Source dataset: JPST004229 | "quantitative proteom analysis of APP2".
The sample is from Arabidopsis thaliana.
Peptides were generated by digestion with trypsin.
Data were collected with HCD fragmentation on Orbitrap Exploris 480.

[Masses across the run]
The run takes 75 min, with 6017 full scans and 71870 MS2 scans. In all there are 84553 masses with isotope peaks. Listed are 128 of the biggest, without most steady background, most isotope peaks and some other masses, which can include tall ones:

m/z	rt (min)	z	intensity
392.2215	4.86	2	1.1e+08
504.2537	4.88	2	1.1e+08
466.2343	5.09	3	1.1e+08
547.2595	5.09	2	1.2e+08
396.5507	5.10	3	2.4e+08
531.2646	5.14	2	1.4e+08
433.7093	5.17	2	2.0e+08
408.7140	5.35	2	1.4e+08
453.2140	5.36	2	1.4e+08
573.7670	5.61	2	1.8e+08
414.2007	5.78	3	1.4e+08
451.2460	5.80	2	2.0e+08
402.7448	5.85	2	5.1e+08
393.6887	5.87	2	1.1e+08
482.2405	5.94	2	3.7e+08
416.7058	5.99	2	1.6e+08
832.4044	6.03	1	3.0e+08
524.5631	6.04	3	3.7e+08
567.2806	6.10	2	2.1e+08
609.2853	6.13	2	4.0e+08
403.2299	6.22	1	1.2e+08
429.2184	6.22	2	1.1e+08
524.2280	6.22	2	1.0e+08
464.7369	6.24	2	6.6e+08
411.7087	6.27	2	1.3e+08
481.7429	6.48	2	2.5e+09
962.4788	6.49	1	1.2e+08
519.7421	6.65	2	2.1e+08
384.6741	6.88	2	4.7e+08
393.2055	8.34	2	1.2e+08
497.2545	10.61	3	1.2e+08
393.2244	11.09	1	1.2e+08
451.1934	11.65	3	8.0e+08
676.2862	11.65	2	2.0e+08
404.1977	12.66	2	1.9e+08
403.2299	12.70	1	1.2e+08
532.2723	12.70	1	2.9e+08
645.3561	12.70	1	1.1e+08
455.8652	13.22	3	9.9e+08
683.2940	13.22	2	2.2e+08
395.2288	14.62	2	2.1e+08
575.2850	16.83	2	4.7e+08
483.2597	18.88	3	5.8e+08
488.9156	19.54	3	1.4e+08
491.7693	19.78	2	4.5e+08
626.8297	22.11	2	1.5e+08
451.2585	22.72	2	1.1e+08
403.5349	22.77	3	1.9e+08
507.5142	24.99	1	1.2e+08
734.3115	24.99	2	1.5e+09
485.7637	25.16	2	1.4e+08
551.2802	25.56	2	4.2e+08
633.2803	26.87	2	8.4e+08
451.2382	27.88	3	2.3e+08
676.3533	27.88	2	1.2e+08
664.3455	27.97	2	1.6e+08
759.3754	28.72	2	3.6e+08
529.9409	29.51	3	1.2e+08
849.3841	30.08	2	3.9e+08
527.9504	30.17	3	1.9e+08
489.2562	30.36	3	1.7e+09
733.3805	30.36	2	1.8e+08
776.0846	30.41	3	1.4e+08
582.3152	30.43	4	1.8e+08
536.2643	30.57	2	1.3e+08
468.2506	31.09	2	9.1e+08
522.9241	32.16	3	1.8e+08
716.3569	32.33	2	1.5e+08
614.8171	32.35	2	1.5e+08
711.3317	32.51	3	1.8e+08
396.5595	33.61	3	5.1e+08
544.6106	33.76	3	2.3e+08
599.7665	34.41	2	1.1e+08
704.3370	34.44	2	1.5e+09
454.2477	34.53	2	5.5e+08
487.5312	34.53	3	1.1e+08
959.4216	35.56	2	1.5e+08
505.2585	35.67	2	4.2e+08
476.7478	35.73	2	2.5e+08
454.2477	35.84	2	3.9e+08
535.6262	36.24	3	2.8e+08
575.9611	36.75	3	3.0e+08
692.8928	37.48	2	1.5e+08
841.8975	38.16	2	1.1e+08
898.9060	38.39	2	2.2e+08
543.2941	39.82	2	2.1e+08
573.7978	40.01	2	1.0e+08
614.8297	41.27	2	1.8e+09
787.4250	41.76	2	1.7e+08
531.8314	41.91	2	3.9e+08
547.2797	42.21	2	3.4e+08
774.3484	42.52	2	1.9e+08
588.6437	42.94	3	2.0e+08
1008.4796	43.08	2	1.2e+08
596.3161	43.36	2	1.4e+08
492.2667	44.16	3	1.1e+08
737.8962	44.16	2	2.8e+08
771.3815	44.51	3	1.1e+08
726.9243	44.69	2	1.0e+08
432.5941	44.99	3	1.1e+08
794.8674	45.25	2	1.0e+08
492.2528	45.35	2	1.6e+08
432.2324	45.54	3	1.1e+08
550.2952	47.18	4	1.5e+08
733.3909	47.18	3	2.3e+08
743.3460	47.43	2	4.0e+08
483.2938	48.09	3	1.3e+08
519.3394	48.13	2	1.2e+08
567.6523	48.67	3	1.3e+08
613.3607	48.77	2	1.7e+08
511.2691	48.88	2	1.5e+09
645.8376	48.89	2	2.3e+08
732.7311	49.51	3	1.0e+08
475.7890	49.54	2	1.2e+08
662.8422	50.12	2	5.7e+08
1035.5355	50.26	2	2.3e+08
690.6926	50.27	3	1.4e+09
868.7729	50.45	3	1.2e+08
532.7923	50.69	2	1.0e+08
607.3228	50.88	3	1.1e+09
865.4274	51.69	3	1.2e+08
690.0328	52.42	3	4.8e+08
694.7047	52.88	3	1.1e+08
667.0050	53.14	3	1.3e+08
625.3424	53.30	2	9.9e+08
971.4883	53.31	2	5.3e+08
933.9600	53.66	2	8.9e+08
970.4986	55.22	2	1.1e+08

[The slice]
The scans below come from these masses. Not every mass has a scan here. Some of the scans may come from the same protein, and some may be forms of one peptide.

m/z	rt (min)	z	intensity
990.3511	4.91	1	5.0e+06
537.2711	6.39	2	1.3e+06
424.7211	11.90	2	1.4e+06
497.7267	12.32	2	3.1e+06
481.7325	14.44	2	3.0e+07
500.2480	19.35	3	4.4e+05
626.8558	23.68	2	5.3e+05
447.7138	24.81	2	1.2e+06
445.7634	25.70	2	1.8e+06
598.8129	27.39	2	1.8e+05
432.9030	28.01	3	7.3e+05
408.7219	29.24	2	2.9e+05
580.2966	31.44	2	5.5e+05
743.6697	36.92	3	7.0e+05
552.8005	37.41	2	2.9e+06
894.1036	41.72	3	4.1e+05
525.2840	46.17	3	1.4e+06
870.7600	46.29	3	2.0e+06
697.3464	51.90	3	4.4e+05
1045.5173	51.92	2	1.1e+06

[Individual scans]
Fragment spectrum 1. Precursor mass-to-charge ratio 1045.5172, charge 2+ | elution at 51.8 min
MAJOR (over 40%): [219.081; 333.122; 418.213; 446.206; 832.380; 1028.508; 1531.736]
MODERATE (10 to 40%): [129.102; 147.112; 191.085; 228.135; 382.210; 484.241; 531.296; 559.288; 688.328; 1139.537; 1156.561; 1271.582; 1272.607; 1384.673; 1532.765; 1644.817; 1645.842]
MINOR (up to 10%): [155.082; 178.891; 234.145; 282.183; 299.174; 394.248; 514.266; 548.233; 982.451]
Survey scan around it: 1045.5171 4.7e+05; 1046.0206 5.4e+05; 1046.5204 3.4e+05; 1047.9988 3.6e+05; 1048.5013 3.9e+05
Annotated peaks:
ion	m/z
y1 +K	147.112
y2 +S	234.145
y4 +SY	484.241
y6 +GF	688.328
y8 +GS	832.380
y10 +PV	1028.508
y11 +Q	1156.561
y12 +D	1271.582
y13 +L	1384.673
y14 +F	1531.736
y15 +I	1644.817
b2 +M(ox)A	219.081
b3 +N	333.122
b4 +I	446.206
b5 +I	559.288
y1-H2O	129.102
y11-NH3	1139.537
b2-CH4SO	155.082
b4-CH4SO	382.210
a2	191.085
a4	418.213
a5	531.296
internal NI	228.135
Putative IDs:
1. M(ox)ANIIFLDQPVGSGFSYSK (99%)

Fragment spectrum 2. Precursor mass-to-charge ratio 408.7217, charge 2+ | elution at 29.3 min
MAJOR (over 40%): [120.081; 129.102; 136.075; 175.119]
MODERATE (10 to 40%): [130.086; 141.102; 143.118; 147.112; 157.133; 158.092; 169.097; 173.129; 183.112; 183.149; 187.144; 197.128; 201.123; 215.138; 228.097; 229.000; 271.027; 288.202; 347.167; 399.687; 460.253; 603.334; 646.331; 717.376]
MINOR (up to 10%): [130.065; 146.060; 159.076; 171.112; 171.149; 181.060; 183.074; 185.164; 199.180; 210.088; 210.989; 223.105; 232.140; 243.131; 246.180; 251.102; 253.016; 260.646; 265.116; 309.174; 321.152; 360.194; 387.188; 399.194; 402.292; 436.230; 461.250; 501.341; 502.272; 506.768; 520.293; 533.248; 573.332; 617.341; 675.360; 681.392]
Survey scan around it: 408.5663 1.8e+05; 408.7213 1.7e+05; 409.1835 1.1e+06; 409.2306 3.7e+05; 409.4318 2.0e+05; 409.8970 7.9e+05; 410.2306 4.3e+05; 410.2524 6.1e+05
Annotated peaks:
ion	m/z
y1 +R	175.119
y2 +G	232.140
y4 +EV	460.253
y5 +W	646.331
y6 +A	717.376
b2 +VA	171.112
y1-NH3	158.092
a2	143.118
Putative IDs:
1. VAWEVGR (65%)

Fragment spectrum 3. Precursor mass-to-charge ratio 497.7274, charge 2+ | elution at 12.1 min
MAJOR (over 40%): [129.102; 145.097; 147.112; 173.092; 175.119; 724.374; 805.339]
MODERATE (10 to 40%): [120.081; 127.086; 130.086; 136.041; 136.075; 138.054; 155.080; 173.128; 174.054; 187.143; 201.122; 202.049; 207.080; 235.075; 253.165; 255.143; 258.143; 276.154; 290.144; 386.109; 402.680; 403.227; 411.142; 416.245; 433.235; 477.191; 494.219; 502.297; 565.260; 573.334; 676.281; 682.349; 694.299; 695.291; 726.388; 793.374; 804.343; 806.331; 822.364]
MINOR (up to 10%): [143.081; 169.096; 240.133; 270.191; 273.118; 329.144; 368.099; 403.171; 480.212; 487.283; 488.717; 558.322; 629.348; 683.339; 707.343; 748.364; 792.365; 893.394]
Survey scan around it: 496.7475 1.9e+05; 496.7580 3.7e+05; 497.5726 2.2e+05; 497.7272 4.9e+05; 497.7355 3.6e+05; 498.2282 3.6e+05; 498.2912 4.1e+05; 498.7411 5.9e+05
Annotated peaks:
ion	m/z
y1 +K	147.112
y2 +E	276.154
y3 +W(diox)	494.219
y4 +A	565.260
y5 +E	694.299
y6 +Q	822.364
y7 +A	893.394
b2 +TA	173.092
y1-H2O	129.102
y1-NH3	130.086
y2-H2O	258.143
y3-NH3	477.191
y5-H2O	676.281
y6-H2O	804.343
y6-NH3	805.339
y6-H2O^2	402.680
y6-NH3^2	403.171
b2-H2O	155.080
a2	145.097
precursor-H2O^2	488.717
internal AQE	329.144
Putative IDs:
1. TAQEAW(diox)EK (90%)

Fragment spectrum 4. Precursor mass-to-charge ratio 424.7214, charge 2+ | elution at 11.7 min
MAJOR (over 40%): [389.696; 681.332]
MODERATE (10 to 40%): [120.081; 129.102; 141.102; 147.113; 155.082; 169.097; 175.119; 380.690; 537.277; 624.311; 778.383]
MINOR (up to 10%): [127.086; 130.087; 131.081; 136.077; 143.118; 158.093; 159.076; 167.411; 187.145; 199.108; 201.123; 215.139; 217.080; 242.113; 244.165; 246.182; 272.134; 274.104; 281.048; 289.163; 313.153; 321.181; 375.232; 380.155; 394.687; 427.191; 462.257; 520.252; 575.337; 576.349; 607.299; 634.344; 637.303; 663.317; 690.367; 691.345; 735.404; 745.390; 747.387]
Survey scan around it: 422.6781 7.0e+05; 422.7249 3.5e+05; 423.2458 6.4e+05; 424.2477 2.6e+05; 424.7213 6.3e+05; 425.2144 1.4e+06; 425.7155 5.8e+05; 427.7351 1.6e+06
Annotated peaks:
ion	m/z
y1 +K	147.113
y2 +V	246.182
y4 +SE	462.257
y5 +I	575.337
y6 +D	690.367
y7 +G	747.387
b2 +TG	159.076
b3 +D	274.104
y1-H2O	129.102
y1-NH3	130.087
a2	131.081
Putative IDs:
1. TGDISEVK (99%)
Likely interfering peptide: APGSFTNR, 2+, precursor 425.21. Ions: b2 169.097, y1 175.119, y2 289.163, b4 313.153, y4 537.277, y5 624.311, y6 681.332, y7 778.383

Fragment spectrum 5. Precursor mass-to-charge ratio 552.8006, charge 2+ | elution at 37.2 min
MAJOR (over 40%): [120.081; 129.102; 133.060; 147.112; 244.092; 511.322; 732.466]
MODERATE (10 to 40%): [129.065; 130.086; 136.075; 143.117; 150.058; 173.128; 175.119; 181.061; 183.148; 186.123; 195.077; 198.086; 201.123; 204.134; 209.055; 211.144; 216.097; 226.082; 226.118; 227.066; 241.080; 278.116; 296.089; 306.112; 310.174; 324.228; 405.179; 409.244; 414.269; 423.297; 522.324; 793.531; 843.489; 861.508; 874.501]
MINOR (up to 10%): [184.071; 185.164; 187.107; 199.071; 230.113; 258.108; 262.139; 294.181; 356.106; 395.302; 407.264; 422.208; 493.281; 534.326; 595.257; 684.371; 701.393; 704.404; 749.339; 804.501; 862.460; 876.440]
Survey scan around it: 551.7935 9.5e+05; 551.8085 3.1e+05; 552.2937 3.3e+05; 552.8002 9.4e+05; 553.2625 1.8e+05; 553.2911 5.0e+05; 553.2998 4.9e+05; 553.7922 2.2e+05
Annotated peaks:
ion	m/z
y1 +K	147.112
y2 +Y	310.174
y3 +V	409.244
y4 +I	522.324
y6 +PL	732.466
y7 +E	861.508
b2 +DQ	244.092
y1-H2O	129.102
y1-NH3	130.086
y7-H2O	843.489
b2-H2O	226.082
b2-NH3	227.066
b3-NH3	356.106
a2	216.097
internal PLI	324.228
internal PLIV	423.297
immonium Y	136.075
Putative IDs:
1. DQEPLIVYK (99%)

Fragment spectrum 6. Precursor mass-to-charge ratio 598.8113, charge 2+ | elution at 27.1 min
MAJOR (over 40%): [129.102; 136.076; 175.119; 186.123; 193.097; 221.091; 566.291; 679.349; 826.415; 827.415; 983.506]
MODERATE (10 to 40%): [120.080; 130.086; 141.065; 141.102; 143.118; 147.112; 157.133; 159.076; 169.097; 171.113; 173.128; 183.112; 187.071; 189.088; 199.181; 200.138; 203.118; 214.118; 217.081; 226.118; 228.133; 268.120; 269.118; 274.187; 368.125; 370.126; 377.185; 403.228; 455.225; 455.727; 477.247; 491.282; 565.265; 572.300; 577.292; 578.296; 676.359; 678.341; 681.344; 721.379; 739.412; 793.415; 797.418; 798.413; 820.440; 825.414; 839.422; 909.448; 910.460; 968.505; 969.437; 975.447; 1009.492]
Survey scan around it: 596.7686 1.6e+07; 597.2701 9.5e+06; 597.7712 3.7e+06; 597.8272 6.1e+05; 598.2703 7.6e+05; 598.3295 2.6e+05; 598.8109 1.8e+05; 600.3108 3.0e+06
Annotated peaks:
ion	m/z
y1 +K	147.112
y5	491.282
y7 +TE	721.379
y8 +V	820.440
y9 +Y	983.506
b2 +NV	214.118
b3 +Y	377.185
b5 +VT	577.292
y1-H2O	129.102
y1-NH3	130.086
a2	186.123
immonium Y	136.076
Putative IDs:
1. NVYVTESGSLK (99%)
Likely interfering peptide: GESENLYEVR, 2+, precursor 598.28. Ions: y1 175.119, b2 187.071, y2 274.187, y3 403.228, y4 566.291, y6 793.415, y8 1009.492

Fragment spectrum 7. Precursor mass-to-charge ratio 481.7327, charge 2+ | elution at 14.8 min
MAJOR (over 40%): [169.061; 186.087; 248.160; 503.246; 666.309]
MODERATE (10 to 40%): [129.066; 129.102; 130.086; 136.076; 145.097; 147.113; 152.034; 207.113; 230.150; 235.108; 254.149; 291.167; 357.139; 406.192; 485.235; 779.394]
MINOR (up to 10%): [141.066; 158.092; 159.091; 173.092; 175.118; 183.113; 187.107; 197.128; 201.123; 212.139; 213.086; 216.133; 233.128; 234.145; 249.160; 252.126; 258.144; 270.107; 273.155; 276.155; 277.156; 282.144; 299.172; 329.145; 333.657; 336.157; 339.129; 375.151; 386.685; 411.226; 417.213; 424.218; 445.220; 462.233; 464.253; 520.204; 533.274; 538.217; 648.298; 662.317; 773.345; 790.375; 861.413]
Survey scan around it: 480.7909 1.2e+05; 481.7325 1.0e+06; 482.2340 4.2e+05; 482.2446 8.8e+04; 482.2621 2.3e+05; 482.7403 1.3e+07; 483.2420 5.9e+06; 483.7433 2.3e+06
Relative to scan 3, this peptide measures about 31.99 Da lighter. Shared peaks include that scan's b2, y1 and y2. Shifted by that mass: that scan's y3 to 462.233, y4 to 533.274, y5 to 662.317, y6 to 790.375, y7 to 861.413.
Annotated peaks:
ion	m/z
y1 +K	147.113
y2 +E	276.155
y3 +W	462.233
y4 +A	533.274
y5 +E	662.317
y6 +Q	790.375
y7 +A	861.413
b2 +TA	173.092
y1-H2O	129.102
y1-NH3	130.086
y2-H2O	258.144
y6-NH3	773.345
y6-H2O^2	386.685
a2	145.097
a3	273.155
immonium W	159.091
Putative IDs:
1. TAQEAWEK (99%)

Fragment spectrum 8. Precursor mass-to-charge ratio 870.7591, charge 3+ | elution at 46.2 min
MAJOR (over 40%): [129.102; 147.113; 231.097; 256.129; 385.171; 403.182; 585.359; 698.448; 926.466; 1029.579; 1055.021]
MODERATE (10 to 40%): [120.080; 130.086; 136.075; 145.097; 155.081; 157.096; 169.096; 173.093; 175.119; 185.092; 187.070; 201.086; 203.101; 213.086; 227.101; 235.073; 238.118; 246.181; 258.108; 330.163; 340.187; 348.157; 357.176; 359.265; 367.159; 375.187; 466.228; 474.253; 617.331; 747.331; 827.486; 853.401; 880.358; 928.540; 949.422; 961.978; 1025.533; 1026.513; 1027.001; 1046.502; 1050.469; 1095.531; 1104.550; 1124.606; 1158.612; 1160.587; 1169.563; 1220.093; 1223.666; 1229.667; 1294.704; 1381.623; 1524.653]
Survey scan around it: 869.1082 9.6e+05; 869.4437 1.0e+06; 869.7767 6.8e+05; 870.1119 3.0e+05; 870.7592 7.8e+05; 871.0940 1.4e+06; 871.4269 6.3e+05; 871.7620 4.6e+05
Annotated peaks: -
Putative IDs: unidentified

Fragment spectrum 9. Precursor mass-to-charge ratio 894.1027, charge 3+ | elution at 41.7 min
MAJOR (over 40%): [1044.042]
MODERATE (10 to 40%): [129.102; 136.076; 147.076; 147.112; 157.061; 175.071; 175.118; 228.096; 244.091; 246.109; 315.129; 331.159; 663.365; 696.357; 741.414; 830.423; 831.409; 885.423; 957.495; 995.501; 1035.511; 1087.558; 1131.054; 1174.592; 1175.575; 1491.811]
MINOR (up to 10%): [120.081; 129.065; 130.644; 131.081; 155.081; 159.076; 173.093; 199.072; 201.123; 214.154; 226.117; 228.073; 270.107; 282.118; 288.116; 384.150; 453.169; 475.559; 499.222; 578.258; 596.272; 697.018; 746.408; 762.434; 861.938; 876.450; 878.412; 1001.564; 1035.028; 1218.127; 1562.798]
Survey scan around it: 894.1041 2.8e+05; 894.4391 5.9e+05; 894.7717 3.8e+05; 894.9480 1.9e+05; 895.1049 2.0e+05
Annotated peaks:
ion	m/z
y1 +K	147.112
y6	663.365
y7 +V	762.434
y13	1491.811
y13^2	746.408
y18^2	995.501
y19^2 +P	1044.042
y20^2 +S	1087.558
y21^2 +S	1131.054
y22^2 +S	1174.592
b2 +SS	175.071
b3 +A	246.109
y1-H2O	129.102
y19-H2O^2	1035.028
y19-NH3^2	1035.511
b2-H2O	157.061
b3-H2O	228.096
b4-H2O	315.129
a2	147.076
internal SA-CO	131.081
internal SA	159.076
internal EN	244.091
internal PPENSA	596.272
immonium F	120.081
Putative IDs:
1. SSASSSSPPENSAPEKFDLVSSTQLK (90%)

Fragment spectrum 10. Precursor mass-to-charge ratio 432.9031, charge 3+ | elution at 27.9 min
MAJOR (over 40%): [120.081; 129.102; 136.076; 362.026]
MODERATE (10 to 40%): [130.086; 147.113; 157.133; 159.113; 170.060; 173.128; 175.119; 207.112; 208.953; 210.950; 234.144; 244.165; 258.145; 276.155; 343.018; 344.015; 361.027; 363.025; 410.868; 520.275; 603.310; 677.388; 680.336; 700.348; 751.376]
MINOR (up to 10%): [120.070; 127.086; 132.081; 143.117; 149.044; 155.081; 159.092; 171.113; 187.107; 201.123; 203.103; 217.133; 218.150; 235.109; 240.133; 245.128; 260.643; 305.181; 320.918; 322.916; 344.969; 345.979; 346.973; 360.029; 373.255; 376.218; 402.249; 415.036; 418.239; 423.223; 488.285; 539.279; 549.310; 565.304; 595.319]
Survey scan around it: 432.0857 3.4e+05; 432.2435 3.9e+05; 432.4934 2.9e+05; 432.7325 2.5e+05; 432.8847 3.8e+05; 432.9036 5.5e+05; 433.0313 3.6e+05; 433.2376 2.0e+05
Annotated peaks:
ion	m/z
y1 +K	147.113
y2 +S	234.144
y3 +A	305.181
y4 +A	376.218
y5 +Y	539.279
b2 +SL	201.123
y1-H2O	129.102
y1-NH3	130.086
a2	173.128
immonium F	120.081
immonium Y	136.076
Putative IDs:
1. SLKPGFGAYAASK (99%)

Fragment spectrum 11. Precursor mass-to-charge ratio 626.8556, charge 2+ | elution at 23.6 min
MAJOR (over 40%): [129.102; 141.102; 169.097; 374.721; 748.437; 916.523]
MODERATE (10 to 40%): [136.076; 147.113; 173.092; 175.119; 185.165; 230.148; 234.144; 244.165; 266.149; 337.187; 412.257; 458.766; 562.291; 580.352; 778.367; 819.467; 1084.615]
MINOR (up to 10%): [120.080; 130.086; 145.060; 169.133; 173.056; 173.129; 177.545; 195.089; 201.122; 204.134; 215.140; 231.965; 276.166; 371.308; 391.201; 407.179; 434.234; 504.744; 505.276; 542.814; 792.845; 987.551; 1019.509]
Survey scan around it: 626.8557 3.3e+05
Annotated peaks:
ion	m/z
y1 +K	147.113
y2 +P	244.165
y4 +PA	412.257
y6 +PA	580.352
y8 +PA	748.437
y8^2	374.721
y9 +A	819.467
y10 +P	916.523
y10^2	458.766
y11 +A	987.551
y12 +P	1084.615
y12^2	542.814
b2 +PA	169.097
b3 +P	266.149
b4 +A	337.187
b5 +P	434.234
b6 +A	505.276
y1-H2O	129.102
y1-NH3	130.086
a2	141.102
Putative IDs:
1. PAPAPAPAPAPAPK (99%)

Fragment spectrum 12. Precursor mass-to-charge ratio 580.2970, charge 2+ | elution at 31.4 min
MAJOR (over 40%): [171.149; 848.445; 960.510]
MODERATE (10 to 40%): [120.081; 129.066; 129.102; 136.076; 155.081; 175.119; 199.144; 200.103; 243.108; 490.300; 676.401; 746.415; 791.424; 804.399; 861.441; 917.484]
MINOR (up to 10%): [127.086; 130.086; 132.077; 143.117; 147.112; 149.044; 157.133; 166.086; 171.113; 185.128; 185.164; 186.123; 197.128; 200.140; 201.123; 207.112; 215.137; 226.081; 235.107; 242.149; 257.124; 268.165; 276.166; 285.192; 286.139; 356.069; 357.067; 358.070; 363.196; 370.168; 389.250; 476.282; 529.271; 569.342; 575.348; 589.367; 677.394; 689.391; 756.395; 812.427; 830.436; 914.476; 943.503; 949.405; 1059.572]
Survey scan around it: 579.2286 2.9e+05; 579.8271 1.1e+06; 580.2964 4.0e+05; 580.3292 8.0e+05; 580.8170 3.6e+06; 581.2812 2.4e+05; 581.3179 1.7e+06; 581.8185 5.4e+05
Annotated peaks:
ion	m/z
y1 +R	175.119
y5	529.271
y8 +GAF	804.399
y9 +I	917.484
b2 +NQ	243.108
y3-NH3	370.168
b2-NH3	226.081
immonium F	120.081
Putative IDs:
1. NQIGAFAAPDR (90%)
Likely interfering peptide: VVVDGNVITSR, 2+, precursor 579.83. Ions: b2 199.144, y3 363.196, y4 476.282, y5 575.348, y6 689.391, y7 746.415, y8 861.441, y9 960.510, y10 1059.572

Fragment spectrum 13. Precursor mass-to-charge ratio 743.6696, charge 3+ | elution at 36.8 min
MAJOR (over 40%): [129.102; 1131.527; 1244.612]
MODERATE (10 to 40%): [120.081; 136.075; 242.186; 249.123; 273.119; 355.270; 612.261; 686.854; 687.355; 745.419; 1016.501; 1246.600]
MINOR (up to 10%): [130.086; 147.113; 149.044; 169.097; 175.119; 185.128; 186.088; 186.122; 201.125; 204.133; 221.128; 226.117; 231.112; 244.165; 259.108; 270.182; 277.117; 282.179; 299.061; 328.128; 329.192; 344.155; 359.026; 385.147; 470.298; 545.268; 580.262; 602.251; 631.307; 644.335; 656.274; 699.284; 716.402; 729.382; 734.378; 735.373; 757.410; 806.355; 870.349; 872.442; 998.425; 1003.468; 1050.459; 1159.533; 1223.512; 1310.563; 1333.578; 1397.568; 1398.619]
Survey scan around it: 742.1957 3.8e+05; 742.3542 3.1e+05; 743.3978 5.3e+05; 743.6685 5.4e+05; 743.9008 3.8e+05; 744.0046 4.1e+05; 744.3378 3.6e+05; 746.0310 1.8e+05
Annotated peaks:
ion	m/z
y1 +K	147.113
y6	870.349
y7 +Q	998.425
y9 +PQ	1223.512
y9^2	612.261
y10 +S	1310.563
y11 +S	1397.568
y11^2	699.284
y18^2	1050.459
b2 +EF	277.117
y1-H2O	129.102
y1-NH3	130.086
y9-CH4SO^2	580.262
y11-CH4SO	1333.578
b2-H2O	259.108
b6-H2O	602.251
a2	249.123
immonium F	120.081
immonium Y	136.075
Putative IDs:
1. EFSGQALVSSPQQYM(ox)EM(ox)HK (90%)

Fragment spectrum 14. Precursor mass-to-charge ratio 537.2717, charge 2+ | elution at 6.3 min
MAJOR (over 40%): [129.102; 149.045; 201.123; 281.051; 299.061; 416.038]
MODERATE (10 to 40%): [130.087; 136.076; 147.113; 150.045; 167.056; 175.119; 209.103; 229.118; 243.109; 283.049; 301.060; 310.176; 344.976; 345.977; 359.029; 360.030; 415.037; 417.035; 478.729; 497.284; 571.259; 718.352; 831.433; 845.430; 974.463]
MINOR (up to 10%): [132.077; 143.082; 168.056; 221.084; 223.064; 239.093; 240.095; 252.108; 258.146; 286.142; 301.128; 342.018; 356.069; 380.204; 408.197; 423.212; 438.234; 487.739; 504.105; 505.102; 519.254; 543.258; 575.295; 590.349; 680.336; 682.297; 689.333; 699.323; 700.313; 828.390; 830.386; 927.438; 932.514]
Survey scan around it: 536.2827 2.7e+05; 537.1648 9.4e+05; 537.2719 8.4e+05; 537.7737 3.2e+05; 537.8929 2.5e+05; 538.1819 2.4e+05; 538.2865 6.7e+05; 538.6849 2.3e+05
Annotated peaks:
ion	m/z
y1 +K	147.113
y3 +YQ	438.234
y4 +H	575.295
y5 +N	689.333
y7 +GV	845.430
y7^2	423.212
y8 +E	974.463
y8^2	487.739
b2 +VE	229.118
b3 +G	286.142
b8	927.438
y1-H2O	129.102
y1-NH3	130.087
y7-NH3	828.390
y8-H2O^2	478.729
a2	201.123
a3	258.146
internal GVNH	408.197
immonium Y	136.076
Putative IDs:
1. VEGVNHYQK (99%)

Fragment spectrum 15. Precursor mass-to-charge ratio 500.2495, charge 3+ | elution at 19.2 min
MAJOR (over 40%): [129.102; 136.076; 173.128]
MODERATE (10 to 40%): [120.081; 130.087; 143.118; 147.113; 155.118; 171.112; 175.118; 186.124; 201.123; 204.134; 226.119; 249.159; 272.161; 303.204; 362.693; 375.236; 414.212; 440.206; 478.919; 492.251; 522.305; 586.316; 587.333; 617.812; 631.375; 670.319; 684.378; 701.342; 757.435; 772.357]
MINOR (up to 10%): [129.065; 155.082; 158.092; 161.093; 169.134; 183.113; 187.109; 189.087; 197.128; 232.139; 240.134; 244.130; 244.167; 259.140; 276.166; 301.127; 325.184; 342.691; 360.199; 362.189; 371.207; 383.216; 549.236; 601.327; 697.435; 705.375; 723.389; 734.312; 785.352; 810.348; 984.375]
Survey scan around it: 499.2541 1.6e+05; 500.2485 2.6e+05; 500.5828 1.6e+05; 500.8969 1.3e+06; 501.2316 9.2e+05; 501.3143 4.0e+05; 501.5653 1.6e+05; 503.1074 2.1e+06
Annotated peaks:
ion	m/z
y1 +R	175.118
y2 +T	276.166
y3 +V	375.236
y4 +F	522.305
y6^2 +DK	383.216
b2 +SL	201.123
b6	734.312
y1-NH3	158.092
y2-NH3	259.140
b2-H2O	183.113
a2	173.128
immonium F	120.081
Putative IDs:
1. SLM(ox)RDDDKFVTR (99%)

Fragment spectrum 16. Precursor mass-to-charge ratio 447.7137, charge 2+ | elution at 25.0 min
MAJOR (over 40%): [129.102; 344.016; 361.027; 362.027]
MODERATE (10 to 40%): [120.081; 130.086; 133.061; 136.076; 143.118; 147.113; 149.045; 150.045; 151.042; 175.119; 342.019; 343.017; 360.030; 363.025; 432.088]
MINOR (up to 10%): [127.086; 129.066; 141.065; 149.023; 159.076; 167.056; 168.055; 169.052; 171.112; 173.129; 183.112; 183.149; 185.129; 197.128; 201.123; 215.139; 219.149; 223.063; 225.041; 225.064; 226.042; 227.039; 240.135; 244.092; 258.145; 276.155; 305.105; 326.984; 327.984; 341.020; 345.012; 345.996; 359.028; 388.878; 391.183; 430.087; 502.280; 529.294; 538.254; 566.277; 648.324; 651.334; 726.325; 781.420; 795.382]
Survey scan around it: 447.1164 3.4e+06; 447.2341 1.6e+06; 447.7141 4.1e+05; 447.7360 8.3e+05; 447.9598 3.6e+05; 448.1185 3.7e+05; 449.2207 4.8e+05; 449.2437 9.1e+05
Annotated peaks:
ion	m/z
y1 +K	147.113
y2 +E	276.155
y3 +D	391.183
y4 +F	538.254
y5 +L	651.334
b2 +DQ	244.092
y1-H2O	129.102
y1-NH3	130.086
y2-H2O	258.145
immonium F	120.081
Putative IDs:
1. DQLFDEK (90%)

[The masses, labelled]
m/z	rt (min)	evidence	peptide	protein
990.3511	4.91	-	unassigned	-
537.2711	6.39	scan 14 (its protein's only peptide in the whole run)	VEGVNHYQK	At1g49140 (or a close relative) (rests on one peptide)
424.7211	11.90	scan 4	TGDISEVK	SCPL8
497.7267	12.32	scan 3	TAQEAW(diox)EK	CURT1B
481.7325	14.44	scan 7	TAQEAWEK	CURT1B
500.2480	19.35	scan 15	SLM(ox)RDDDKFVTR	ACS
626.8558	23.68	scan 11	PAPAPAPAPAPAPK	Heavy metal transport/detoxification superfamily protein (A0A1P8B9B2)
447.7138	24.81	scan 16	DQLFDEK	Heavy metal transport/detoxification superfamily protein (A0A1P8B9B2)
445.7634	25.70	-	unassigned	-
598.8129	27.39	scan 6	NVYVTESGSLK	hypothetical protein (A0A7G2E3S9)
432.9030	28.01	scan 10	SLKPGFGAYAASK	At3g03980
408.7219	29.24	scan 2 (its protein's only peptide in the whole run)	VAWEVGR (uncertain)	GALT6, if the peptide is right (rests on one peptide)
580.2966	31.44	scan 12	NQIGAFAAPDR	ACS
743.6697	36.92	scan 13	EFSGQALVSSPQQYM(ox)EM(ox)HK	ACS
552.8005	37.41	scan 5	DQEPLIVYK	FLA2
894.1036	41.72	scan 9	SSASSSSPPENSAPEKFDLVSSTQLK	At4g33500
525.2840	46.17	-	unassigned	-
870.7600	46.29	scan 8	unassigned	-
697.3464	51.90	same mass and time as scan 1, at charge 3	M(ox)ANIIFLDQPVGSGFSYSK	SCPL8
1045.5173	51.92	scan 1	M(ox)ANIIFLDQPVGSGFSYSK	SCPL8

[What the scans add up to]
- Scans 1 and 4: 2 peptides of Serine carboxypeptidase-like 8 (SCPL8, Q8RUW5). These scans cover residues 115-133 and 139-146 of its 433 residues.
- Scans 11 and 16: 2 peptides of Heavy metal transport/detoxification superfamily protein (At4g16380, A0A1P8B9B2). These scans cover residues 46-52 and 161-174 of its 261 residues.
- Scans 12, 13 and 15: 3 peptides of Acetyl-coenzyme A synthetase, chloroplastic/glyoxysomal (ACS, B9DGD6). These scans cover residues 97-115, 459-470 and 681-691 of its 743 residues.